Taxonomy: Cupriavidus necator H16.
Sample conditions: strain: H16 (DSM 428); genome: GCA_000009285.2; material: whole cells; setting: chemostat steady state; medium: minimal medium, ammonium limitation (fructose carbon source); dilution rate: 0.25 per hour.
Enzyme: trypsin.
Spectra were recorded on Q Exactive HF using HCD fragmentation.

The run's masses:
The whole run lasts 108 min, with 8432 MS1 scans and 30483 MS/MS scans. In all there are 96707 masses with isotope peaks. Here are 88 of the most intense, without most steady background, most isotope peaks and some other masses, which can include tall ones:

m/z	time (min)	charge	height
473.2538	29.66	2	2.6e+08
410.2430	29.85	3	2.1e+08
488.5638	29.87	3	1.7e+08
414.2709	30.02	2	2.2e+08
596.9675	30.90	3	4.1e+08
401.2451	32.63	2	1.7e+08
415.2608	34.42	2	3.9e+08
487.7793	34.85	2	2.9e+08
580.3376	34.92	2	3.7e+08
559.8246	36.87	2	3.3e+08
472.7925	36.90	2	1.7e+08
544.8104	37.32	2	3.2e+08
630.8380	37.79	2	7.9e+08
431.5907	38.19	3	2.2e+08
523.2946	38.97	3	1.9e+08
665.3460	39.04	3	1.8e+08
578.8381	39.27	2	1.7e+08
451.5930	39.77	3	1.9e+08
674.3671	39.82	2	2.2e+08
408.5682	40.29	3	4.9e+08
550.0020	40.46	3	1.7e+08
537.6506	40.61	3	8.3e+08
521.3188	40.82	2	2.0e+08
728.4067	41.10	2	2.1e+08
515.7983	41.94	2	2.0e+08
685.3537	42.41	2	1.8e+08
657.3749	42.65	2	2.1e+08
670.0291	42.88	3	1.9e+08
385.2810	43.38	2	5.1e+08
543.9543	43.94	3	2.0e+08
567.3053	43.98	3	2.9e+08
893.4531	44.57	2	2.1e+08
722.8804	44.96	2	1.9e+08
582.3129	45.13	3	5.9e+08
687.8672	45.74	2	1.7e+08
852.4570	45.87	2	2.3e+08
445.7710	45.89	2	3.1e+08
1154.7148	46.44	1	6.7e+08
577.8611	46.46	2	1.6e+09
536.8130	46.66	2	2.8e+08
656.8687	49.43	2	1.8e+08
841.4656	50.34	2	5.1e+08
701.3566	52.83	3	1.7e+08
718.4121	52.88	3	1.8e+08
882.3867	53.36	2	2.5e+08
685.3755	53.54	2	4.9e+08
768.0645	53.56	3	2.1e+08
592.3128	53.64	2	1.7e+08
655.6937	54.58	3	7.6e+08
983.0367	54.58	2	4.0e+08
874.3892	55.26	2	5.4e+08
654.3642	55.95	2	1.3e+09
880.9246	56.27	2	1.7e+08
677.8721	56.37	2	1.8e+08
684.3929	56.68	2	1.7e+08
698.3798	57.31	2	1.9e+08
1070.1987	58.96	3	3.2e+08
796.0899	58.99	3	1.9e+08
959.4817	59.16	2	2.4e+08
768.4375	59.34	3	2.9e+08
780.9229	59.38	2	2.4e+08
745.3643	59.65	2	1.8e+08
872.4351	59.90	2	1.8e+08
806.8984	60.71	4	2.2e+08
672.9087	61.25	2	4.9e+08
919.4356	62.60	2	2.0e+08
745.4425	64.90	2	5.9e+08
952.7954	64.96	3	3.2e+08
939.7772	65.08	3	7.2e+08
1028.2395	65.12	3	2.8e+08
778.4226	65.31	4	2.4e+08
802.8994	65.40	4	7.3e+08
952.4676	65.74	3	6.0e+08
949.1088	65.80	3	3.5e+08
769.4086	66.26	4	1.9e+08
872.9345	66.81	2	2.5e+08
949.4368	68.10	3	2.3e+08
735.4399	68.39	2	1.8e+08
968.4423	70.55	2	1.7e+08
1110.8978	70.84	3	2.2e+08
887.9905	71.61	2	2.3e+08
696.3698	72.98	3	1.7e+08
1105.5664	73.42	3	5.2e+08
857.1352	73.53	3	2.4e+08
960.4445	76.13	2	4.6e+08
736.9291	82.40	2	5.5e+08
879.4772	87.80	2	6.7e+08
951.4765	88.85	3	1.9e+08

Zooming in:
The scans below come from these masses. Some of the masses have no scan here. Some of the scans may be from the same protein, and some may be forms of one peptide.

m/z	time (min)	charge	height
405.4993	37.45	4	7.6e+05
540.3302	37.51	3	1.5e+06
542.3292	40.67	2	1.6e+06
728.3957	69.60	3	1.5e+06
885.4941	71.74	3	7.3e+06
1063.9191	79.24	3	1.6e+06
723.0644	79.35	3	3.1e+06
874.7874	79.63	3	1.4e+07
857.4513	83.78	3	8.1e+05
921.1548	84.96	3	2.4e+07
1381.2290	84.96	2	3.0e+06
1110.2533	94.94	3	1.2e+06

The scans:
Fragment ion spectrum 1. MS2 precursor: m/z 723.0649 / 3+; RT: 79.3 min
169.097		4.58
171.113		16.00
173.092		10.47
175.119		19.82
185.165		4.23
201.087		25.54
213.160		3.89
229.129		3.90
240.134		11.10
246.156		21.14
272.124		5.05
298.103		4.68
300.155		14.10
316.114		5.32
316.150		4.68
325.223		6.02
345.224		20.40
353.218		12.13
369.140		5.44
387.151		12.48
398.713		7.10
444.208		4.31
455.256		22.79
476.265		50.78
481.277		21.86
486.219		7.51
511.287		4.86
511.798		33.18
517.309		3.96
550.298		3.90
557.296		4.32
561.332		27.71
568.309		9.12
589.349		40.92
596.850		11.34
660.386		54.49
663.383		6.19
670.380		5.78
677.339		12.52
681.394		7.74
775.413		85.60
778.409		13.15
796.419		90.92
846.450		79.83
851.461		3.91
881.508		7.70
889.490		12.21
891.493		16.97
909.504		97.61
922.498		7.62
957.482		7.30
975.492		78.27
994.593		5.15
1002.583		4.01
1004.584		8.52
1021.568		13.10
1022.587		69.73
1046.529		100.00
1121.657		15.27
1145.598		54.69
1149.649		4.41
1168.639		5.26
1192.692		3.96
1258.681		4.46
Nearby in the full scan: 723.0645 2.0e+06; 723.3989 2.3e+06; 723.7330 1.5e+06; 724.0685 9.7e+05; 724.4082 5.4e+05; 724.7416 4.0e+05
Fragment assignments: y1+ +R at 175.119, y2+ +A at 246.156, y3+ +V at 345.224, y4+ +M at 476.265, y5+ +I at 589.349, y6+ +A at 660.386, y7+ +D at 775.413, y8+ +A at 846.450, y9+ +E at 975.492, y10+ +A at 1046.529, y11+ +V at 1145.598, y12+ +I at 1258.681, b2+ +PA at 169.097, b3+ +A at 240.134, b4+ +I at 353.218, b5+ +Q at 481.277, b6+ +S at 568.309, b7+ +L at 681.394, b8+ +D at 796.419, b9+ +L at 909.504, b10+ +I at 1022.587, b11+ +V at 1121.657, b12+ +A at 1192.692, y2-NH3+ at 229.129, y9-H2O+ at 957.482, b6-H2O+ at 550.298, b7-H2O+ at 663.383, b8-H2O+ at 778.409, b9-H2O+ at 891.493, b10-H2O+ at 1004.584, a4+ at 325.223, a9+ at 881.508, a10+ at 994.593, internal VA at 171.113, internal AE-CO at 173.092, internal IV-CO at 185.165, internal AE at 201.087, internal IV at 213.160, internal AEA at 272.124, internal EAD-H2O at 298.103, internal VAE at 300.155, internal EAD at 316.114, internal SLD at 316.150, internal AEAD at 387.151, internal QSLD at 444.208
Interpretation: PAAIQSLDLIVAEADAIMVAR (99%)
From: Pyruvate kinase (pyk3, Q0K2M2)

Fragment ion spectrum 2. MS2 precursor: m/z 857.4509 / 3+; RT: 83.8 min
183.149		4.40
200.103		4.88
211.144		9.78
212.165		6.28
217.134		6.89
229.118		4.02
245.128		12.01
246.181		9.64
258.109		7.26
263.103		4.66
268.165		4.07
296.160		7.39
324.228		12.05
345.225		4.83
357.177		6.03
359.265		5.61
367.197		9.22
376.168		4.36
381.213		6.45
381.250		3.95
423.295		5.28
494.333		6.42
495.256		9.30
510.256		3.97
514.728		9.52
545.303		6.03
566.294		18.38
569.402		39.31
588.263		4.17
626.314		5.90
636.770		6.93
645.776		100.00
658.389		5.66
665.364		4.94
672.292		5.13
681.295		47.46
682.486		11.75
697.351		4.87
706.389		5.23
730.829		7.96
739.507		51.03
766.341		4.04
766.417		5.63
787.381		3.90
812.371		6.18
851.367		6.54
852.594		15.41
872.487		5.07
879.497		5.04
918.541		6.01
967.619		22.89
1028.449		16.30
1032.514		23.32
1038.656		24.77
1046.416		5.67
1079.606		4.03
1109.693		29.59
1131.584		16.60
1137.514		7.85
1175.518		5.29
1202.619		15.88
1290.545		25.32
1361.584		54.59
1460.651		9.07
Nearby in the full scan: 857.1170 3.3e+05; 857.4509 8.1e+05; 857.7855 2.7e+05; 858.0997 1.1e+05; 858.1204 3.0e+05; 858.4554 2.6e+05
Fragment assignments: no assignments
Interpretation: no confident match

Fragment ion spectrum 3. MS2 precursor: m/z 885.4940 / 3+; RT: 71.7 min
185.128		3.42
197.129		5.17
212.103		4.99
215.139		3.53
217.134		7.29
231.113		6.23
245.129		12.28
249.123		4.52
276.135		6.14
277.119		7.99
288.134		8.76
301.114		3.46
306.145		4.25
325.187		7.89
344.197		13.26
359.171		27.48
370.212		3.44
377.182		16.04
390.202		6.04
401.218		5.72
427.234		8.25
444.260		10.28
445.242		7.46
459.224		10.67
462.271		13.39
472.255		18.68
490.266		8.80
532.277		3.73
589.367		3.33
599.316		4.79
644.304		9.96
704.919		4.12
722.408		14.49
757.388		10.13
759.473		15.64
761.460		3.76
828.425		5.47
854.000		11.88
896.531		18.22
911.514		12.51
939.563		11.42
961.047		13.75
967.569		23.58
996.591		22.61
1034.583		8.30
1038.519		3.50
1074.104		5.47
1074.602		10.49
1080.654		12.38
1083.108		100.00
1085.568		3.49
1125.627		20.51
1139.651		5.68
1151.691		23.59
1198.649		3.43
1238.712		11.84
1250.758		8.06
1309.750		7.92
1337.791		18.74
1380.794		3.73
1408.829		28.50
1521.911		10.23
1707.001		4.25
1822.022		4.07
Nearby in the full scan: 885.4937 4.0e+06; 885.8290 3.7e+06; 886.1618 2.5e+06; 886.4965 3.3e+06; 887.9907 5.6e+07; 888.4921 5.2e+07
Fragment assignments: y5+ at 589.367, y7+ +GL at 759.473, y8+ +H at 896.531, y9+ +A at 967.569, y10+ +I at 1080.654, y11+ +A at 1151.691, y12+ +V at 1250.758, y13+ +S at 1337.791, y14+ +A at 1408.829, y14++ at 704.919, y15+ +I at 1521.911, y15++ at 761.460, y17+ +GQ at 1707.001, y17++ at 854.000, y18+ +D at 1822.022, y18++ at 911.514, y19++ +V at 961.047, y20++ +F at 1034.583, y21++ +P at 1083.108, y22++ +L at 1139.651, b3+ +AGF at 276.135, b4+ +T at 377.182, b5+ +L at 490.266, y21-H2O++ at 1074.104, y21-NH3++ at 1074.602, b4-H2O+ at 359.171, b5-H2O+ at 472.255, a5+ at 462.271, internal IA at 185.128, internal TL-H2O at 197.129, internal TL at 215.139, internal PF-CO at 217.134, internal FT-H2O at 231.113, internal PF at 245.129, internal FT at 249.123, internal GFT-H2O at 288.134, internal DGQ at 301.114, internal GFT at 306.145, internal PFV at 344.197, internal PFVD at 459.224, internal PFVDGQ at 644.304
Interpretation: AGFTLPFVDGQIASVAIAHGLTLVTR (99%)
From: Ribonuclease VapC (mvpA, Q7WXE7)

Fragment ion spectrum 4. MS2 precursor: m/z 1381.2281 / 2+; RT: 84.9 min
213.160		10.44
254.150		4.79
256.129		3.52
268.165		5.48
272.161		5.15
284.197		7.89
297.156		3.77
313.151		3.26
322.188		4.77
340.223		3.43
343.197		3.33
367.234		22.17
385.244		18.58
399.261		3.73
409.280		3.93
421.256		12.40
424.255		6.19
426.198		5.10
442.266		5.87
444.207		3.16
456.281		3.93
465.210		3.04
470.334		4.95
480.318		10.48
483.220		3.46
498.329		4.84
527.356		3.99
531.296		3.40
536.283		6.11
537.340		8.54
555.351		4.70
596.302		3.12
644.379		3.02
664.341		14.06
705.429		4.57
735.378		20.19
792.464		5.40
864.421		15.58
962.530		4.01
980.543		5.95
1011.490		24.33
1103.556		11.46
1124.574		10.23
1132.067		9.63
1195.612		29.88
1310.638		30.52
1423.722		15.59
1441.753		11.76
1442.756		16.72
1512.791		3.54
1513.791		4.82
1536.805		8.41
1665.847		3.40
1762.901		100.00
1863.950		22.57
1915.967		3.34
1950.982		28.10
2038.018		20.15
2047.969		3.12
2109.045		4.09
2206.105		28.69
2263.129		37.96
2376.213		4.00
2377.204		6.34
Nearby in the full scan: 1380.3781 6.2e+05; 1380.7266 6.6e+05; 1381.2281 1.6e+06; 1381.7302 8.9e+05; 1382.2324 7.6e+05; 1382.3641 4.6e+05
Fragment assignments: y2+ +FR at 322.188, y3+ +V at 421.256, y4+ +D at 536.283, y6+ +GA at 664.341, y7+ +A at 735.378, y8+ +E at 864.421, y9+ +F at 1011.490, y10+ +L at 1124.574, y11+ +A at 1195.612, y12+ +D at 1310.638, y13+ +I at 1423.722, y14+ +L at 1536.805, y15+ +E at 1665.847, y16+ +P at 1762.901, y17+ +T at 1863.950, y18+ +S at 1950.982, y19+ +S at 2038.018, y20+ +A at 2109.045, y21+ +P at 2206.105, y21++ at 1103.556, y22+ +G at 2263.129, y22++ at 1132.067, y23+ +L at 2376.213, b2+ +IV at 213.160, b3+ +A at 284.197, b4+ +T at 385.244, b5+ +L at 498.329, b6+ +G at 555.351, b4-H2O+ at 367.234, b5-H2O+ at 480.318, b6-H2O+ at 537.340, b8-H2O+ at 705.429, b9-H2O+ at 792.464, b11-H2O+ at 980.543, a5+ at 470.334, a6+ at 527.356, internal VAT-H2O at 254.150, internal PAS at 256.129, internal LGP at 268.165, internal VAT at 272.161, internal GPAS at 313.151, internal ATLG at 343.197, internal PASST at 444.207, y23+ iso1 at 2377.204
Interpretation: IVATLGPASSTPELIDALFEAGADVFR selected as M+1 (99%)
From: Pyruvate kinase (pyk3, Q0K2M2)

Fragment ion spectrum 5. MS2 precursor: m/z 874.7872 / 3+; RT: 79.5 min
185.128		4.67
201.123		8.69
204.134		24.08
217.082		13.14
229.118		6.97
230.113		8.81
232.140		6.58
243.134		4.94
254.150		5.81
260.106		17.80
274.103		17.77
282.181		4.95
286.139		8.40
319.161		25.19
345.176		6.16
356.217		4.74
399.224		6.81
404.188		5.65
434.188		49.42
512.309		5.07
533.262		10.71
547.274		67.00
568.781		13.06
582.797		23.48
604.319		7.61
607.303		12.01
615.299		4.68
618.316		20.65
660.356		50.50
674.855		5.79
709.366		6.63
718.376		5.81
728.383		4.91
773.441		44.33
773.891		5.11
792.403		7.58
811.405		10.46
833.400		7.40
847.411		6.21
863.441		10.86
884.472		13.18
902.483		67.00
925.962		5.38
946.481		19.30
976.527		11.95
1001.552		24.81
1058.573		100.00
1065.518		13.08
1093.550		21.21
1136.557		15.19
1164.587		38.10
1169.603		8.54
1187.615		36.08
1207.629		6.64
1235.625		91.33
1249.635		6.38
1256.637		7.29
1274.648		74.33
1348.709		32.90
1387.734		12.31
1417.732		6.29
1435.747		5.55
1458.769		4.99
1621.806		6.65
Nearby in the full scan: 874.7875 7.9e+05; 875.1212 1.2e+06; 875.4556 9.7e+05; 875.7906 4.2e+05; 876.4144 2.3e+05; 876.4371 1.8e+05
Fragment assignments: y2+ +GK at 204.134, y3+ +D at 319.161, y4+ +D at 434.188, y5+ +L at 547.274, y6+ +L at 660.356, y7+ +L at 773.441, y8+ +E at 902.483, y9+ +V at 1001.552, y10+ +G at 1058.573, y11+ +E at 1187.615, y12+ +S at 1274.648, y13+ +L at 1387.734, y14+ +A at 1458.769, b2+ +VC[+57.0215] at 260.106, b5+ +LPH at 607.303, b7+ +PE at 833.400, b8+ +I at 946.481, b9+ +F at 1093.550, b10+ +A at 1164.587, b10++ at 582.797, b11+ +A at 1235.625, b11++ at 618.316, b12+ +L at 1348.709, b12++ at 674.855, b13+ +S at 1435.747, b13++ at 718.376, b15+ +EG at 1621.806, b15++ at 811.405, y8-H2O+ at 884.472, y11-H2O+ at 1169.603, y12-H2O+ at 1256.637, b13-H2O+ at 1417.732, b13-H2O++ at 709.366, b14-H2O++ at 773.891, a11+ at 1207.629, internal AL at 185.128, internal LS at 201.123, internal SE at 217.082, internal VE at 229.118, internal EI at 243.134, internal SEG at 274.103, internal EGV at 286.139, internal ELL at 356.217, internal GVEL at 399.224
Interpretation: VC[+57.0215]LPHPEIFAALSEGVELLLDDGK (99%)
From: Pyruvate kinase (pyk3, Q0K2M2)

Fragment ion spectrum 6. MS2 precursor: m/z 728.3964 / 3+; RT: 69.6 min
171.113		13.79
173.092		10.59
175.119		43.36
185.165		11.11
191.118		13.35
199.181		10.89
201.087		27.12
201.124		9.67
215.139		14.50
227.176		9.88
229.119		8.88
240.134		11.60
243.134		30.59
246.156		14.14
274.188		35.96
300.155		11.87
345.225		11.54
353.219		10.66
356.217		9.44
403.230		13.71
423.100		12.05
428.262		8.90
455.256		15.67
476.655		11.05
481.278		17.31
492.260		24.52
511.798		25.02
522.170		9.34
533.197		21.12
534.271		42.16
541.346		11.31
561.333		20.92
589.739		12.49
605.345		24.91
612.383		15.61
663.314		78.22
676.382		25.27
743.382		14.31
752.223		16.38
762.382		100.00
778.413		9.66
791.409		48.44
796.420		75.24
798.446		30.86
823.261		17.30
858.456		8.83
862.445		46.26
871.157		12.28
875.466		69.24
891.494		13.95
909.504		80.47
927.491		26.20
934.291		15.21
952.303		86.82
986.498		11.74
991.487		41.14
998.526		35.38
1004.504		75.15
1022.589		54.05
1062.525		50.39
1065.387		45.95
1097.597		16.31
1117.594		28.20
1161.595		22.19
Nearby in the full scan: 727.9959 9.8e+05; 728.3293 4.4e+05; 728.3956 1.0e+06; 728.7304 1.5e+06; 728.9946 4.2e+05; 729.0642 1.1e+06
Against scan 1, the neutral mass is about 15.99 Da heavier. The peaks in common include that scan's b4+, b5+, b8+, b9+, b10+, y1+, y2+ and y3+. Shifted by that mass: scan 1's y4+ to 492.260, y5+ to 605.345, y6+ to 676.382, y7+ to 791.409, y8+ to 862.445.
Fragment assignments: y1+ +R at 175.119, y2+ +A at 246.156, y3+ +V at 345.225, y4+ +M[+15.9949] at 492.260, y5+ +I at 605.345, y6+ +A at 676.382, y7+ +D at 791.409, y8+ +A at 862.445, y9+ +E at 991.487, y10+ +A at 1062.525, y11+ +V at 1161.595, b3+ +PAA at 240.134, b4+ +I at 353.219, b5+ +Q at 481.278, b8+ +SLD at 796.420, b9+ +L at 909.504, b10+ +I at 1022.589, y4-CH4SO+ at 428.262, y5-CH4SO+ at 541.346, y6-CH4SO+ at 612.383, y8-CH4SO+ at 798.446, y9-CH4SO+ at 927.491, y10-CH4SO+ at 998.526, y11-CH4SO+ at 1097.597, y14-NH3++ at 743.382, b8-H2O+ at 778.413, b9-H2O+ at 891.494, internal VAE at 300.155
Interpretation: PAAIQSLDLIVAEADAIM[+15.9949]VAR (99%)
From: Pyruvate kinase (pyk3, Q0K2M2)

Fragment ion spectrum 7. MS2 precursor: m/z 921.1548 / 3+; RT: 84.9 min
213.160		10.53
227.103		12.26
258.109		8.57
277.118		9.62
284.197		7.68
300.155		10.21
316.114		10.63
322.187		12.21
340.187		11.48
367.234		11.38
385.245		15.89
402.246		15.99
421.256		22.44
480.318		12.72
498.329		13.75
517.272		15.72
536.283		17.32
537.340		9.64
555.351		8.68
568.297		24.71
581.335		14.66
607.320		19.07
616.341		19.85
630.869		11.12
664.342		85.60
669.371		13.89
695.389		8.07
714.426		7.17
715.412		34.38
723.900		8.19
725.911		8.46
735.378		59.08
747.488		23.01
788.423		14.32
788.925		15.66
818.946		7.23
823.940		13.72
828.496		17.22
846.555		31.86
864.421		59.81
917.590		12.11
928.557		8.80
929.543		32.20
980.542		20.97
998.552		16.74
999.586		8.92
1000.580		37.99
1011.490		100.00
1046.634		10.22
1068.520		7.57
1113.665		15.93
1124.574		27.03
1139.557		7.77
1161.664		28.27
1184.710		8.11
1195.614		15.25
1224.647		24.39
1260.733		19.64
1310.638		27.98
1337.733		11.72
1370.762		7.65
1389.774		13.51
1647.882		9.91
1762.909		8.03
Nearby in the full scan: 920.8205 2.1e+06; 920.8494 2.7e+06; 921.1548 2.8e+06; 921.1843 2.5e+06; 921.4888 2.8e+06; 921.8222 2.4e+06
Fragment assignments: y2+ +FR at 322.187, y3+ +V at 421.256, y4+ +D at 536.283, y5+ +A at 607.320, y6+ +G at 664.342, y7+ +A at 735.378, y8+ +E at 864.421, y9+ +F at 1011.490, y10+ +L at 1124.574, y11+ +A at 1195.614, y12+ +D at 1310.638, y16+ at 1762.909, b2+ +IV at 213.160, b3+ +A at 284.197, b4+ +T at 385.245, b5+ +L at 498.329, b6+ +G at 555.351, b11+ at 998.552, b13+ +PE at 1224.647, b14+ +L at 1337.733, b4-H2O+ at 367.234, b5-H2O+ at 480.318, b6-H2O+ at 537.340, b11-H2O+ at 980.542, internal PE at 227.103, internal EAG at 258.109, internal FE at 277.118, internal IDA at 300.155, internal PEL at 340.187, internal PELID at 568.297
Interpretation: IVATLGPASSTPELIDALFEAGADVFR selected as M+1 (99%)
From: Pyruvate kinase (pyk3, Q0K2M2)

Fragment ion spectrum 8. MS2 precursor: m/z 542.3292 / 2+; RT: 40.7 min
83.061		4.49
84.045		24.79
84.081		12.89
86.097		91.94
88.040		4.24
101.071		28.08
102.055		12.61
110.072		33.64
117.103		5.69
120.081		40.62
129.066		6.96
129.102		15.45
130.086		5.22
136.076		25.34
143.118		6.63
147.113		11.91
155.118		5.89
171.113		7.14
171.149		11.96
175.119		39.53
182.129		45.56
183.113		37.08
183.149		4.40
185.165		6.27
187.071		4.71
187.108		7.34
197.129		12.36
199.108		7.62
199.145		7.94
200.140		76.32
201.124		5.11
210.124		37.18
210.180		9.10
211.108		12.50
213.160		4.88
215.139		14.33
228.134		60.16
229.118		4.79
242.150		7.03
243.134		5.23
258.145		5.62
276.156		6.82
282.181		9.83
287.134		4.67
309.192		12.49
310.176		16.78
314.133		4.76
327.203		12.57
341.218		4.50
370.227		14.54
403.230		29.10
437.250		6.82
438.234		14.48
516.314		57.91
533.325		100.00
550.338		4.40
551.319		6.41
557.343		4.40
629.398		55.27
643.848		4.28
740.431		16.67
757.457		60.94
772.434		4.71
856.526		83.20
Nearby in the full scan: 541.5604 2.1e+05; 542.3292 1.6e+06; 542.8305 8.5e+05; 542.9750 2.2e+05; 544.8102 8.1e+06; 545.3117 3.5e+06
Fragment assignments: y1+ +R at 175.119, y3+ +VE at 403.230, y4+ +L at 516.314, y5+ +L at 629.398, y6+ +Q at 757.457, y7+ +V at 856.526, b2+ +QV at 228.134, b3+ +V at 327.203, y2-NH3+ at 287.134, y6-NH3+ at 740.431, y6-H2O++ at 370.227, b2-H2O+ at 210.124, b2-NH3+ at 211.108, b3-H2O+ at 309.192, b3-NH3+ at 310.176, b4-H2O+ at 437.250, b4-NH3+ at 438.234, b5-H2O+ at 550.338, b5-NH3+ at 551.319, a1+ at 101.071, a2+ at 200.140, prec-H2O++ at 533.325, internal VV-CO at 171.149, internal LV-CO at 185.165, internal VV at 199.145, internal VE-CO at 201.124, internal LV at 213.160, internal VE at 229.118, internal QL at 242.150, internal VQL at 341.218, Imm-E-H2O at 84.045, Imm-L/I at 86.097, Imm-E at 102.055
Interpretation: QVVQLLVER (99%)
From: RNA polymerase sigma factor RpoD (rpoD1, Q0KB63)

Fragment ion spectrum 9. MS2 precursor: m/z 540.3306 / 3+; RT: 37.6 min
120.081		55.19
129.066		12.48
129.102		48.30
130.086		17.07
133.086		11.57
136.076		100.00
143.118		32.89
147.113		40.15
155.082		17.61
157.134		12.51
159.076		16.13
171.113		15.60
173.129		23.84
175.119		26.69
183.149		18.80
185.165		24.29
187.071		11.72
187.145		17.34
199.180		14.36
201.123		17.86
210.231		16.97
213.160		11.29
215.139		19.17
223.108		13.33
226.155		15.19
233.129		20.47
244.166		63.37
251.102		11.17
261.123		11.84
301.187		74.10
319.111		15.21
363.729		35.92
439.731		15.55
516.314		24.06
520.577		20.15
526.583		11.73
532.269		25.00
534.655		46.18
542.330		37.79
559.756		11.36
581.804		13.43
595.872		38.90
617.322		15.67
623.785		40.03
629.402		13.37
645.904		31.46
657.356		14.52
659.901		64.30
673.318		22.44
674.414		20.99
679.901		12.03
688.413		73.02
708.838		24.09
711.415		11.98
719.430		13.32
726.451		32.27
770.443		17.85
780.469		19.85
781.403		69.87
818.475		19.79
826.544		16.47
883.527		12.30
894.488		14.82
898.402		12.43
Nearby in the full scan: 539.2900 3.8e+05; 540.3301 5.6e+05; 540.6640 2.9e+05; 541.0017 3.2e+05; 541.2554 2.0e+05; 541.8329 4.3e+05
Fragment assignments: y1+ +K at 147.113, y2+ +P at 244.166, y3+ +G at 301.187, y5+ +LQ at 542.330, y6+ +D at 657.356, y7+ +L at 770.443, y8+ +L at 883.527, b11++ at 595.872, b12++ +Q at 659.901, b13++ +G at 688.413, y1-H2O+ at 129.102, y1-NH3+ at 130.086, y2-H2O+ at 226.155, b7-NH3+ at 719.430, b13-NH3++ at 679.901, prec-NH3+++ at 534.655
Interpretation: RGRPIGVLLDLQGPK (99%)
From: Pyruvate kinase (pyk3, Q0K2M2)

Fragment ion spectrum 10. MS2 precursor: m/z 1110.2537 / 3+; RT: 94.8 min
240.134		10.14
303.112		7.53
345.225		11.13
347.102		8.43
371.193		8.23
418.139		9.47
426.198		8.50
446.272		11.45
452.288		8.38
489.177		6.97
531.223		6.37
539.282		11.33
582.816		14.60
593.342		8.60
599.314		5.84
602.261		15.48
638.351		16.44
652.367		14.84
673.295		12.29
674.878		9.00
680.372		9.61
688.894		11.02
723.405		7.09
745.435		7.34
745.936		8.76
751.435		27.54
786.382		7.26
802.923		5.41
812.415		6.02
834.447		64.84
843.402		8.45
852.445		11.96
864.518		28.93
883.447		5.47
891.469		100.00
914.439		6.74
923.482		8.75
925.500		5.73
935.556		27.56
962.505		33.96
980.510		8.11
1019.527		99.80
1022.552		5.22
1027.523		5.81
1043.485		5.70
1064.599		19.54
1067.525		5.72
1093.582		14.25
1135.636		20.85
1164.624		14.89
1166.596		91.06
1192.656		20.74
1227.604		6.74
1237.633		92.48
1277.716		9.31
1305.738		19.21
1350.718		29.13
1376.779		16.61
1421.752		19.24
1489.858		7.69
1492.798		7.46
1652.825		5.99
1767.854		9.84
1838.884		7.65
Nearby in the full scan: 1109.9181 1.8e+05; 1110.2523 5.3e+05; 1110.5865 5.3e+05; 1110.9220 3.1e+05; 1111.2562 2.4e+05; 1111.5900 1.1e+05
Fragment assignments: y3+ +GLR at 345.225, y4+ +T at 446.272, y5+ +F at 593.342, y6+ +S at 680.372, y8+ +PG at 834.447, y9+ +G at 891.469, y10+ +A at 962.505, y11+ +G at 1019.527, y12+ +F at 1166.596, y13+ +A at 1237.633, y14+ +I at 1350.718, y15+ +A at 1421.752, y16+ +A at 1492.798, y17+ +C[+57.0215] at 1652.825, y18+ +D at 1767.854, y19+ +A at 1838.884, b5+ at 452.288, b7+ +GE at 638.351, b8+ +L at 751.435, b9+ +L at 864.518, b10+ +A at 935.556, b11+ +E at 1064.599, b12+ +A at 1135.636, b13+ +G at 1192.656, b14+ +I at 1305.738, b15+ +A at 1376.779, b16+ +L at 1489.858, internal PAA at 240.134, internal C[+57.0215]AA at 303.112, internal ADC[+57.0215] at 347.102, internal AGEL at 371.193, internal ADC[+57.0215]A at 418.139, internal PAAGE at 426.198, internal PAAGEL at 539.282
Interpretation: VLPAAGELLAEAGIALADC[+57.0215]AAIAFGAGPGSFTGLR selected as M+1 (99%)
From: O-Sialoglycoprotein endopeptidase (H16_A2118, Q0K9V4)

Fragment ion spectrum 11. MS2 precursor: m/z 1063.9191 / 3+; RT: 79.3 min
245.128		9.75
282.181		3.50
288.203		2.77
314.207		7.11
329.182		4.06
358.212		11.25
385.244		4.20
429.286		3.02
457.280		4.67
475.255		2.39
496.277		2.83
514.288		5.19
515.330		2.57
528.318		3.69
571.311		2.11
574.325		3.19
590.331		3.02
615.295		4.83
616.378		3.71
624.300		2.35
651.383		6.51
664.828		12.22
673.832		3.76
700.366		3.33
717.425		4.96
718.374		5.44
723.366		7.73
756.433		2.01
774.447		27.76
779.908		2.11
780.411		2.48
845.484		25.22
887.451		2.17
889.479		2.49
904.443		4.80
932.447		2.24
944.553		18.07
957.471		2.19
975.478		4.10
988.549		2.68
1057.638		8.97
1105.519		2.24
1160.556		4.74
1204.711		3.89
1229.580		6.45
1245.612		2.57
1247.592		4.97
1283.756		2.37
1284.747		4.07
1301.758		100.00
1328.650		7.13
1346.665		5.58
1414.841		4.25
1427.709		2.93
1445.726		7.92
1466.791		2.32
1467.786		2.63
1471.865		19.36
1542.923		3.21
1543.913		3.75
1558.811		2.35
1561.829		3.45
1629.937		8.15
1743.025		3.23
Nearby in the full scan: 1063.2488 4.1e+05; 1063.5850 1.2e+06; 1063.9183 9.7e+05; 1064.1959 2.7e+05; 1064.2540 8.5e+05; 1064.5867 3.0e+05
Fragment assignments: y2+ +LR at 288.203, y4+ +NL at 515.330, y5+ +T at 616.378, y6+ +T at 717.425, y7+ +G at 774.447, y8+ +A at 845.484, y9+ +V at 944.553, y10+ +L at 1057.638, y11+ +F at 1204.711, y12+ +P at 1301.758, y12++ at 651.383, y13+ +L at 1414.841, y14+ +G at 1471.865, y16+ +SA at 1629.937, y17+ +I at 1743.025, b3+ +TVL at 314.207, b4+ +A at 385.244, b5+ +E at 514.288, b6+ +G at 571.311, b7+ +F at 718.374, b9+ +GE at 904.443, b10+ +A at 975.478, b12+ +GQ at 1160.556, b13+ +S at 1247.592, b14+ +V at 1346.665, b15+ +V at 1445.726, b16+ +I at 1558.811, y7-H2O+ at 756.433, y12-H2O+ at 1283.756, b5-H2O+ at 496.277, b7-H2O+ at 700.366, b10-H2O+ at 957.471, b13-H2O+ at 1229.580, b14-H2O+ at 1328.650, b15-H2O+ at 1427.709, internal PF at 245.128, internal TNL at 329.182, internal LPF at 358.212, internal PFLV at 457.280, internal PFLVA at 528.318
Interpretation: TVLAEGFGEAGQSVVISAGLPFLVAGTTNLLR selected as M+2 (99%)
From: Pyruvate kinase (pyk3, Q0K2M2)

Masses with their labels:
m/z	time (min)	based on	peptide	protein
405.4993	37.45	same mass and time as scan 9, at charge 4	RGRPIGVLLDLQGPK	pyk3
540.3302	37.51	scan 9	RGRPIGVLLDLQGPK	pyk3
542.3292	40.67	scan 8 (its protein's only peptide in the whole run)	QVVQLLVER	rpoD1 (rests on one peptide)
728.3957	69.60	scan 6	PAAIQSLDLIVAEADAIM[+15.9949]VAR	pyk3
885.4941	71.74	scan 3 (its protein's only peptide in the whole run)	AGFTLPFVDGQIASVAIAHGLTLVTR	mvpA (rests on one peptide)
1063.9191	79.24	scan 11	TVLAEGFGEAGQSVVISAGLPFLVAGTTNLLR selected as M+2	pyk3
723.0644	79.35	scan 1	PAAIQSLDLIVAEADAIMVAR	pyk3
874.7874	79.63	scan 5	VC[+57.0215]LPHPEIFAALSEGVELLLDDGK	pyk3
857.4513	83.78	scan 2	unknown	-
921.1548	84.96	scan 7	IVATLGPASSTPELIDALFEAGADVFR selected as M+1	pyk3
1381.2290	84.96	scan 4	IVATLGPASSTPELIDALFEAGADVFR selected as M+1	pyk3
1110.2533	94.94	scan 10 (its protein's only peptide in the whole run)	VLPAAGELLAEAGIALADC[+57.0215]AAIAFGAGPGSFTGLR selected as M+1	O-Sialoglycoprotein endopeptidase (Q0K9V4) (rests on one peptide)

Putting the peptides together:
- Scans 1, 4, 5, 6, 7, 9 and 11: 5 peptides of Pyruvate kinase (pyk3, Q0K2M2). These scans cover residues 9-35, 60-74, 108-131, 222-242 and 436-467 of its 472 residues.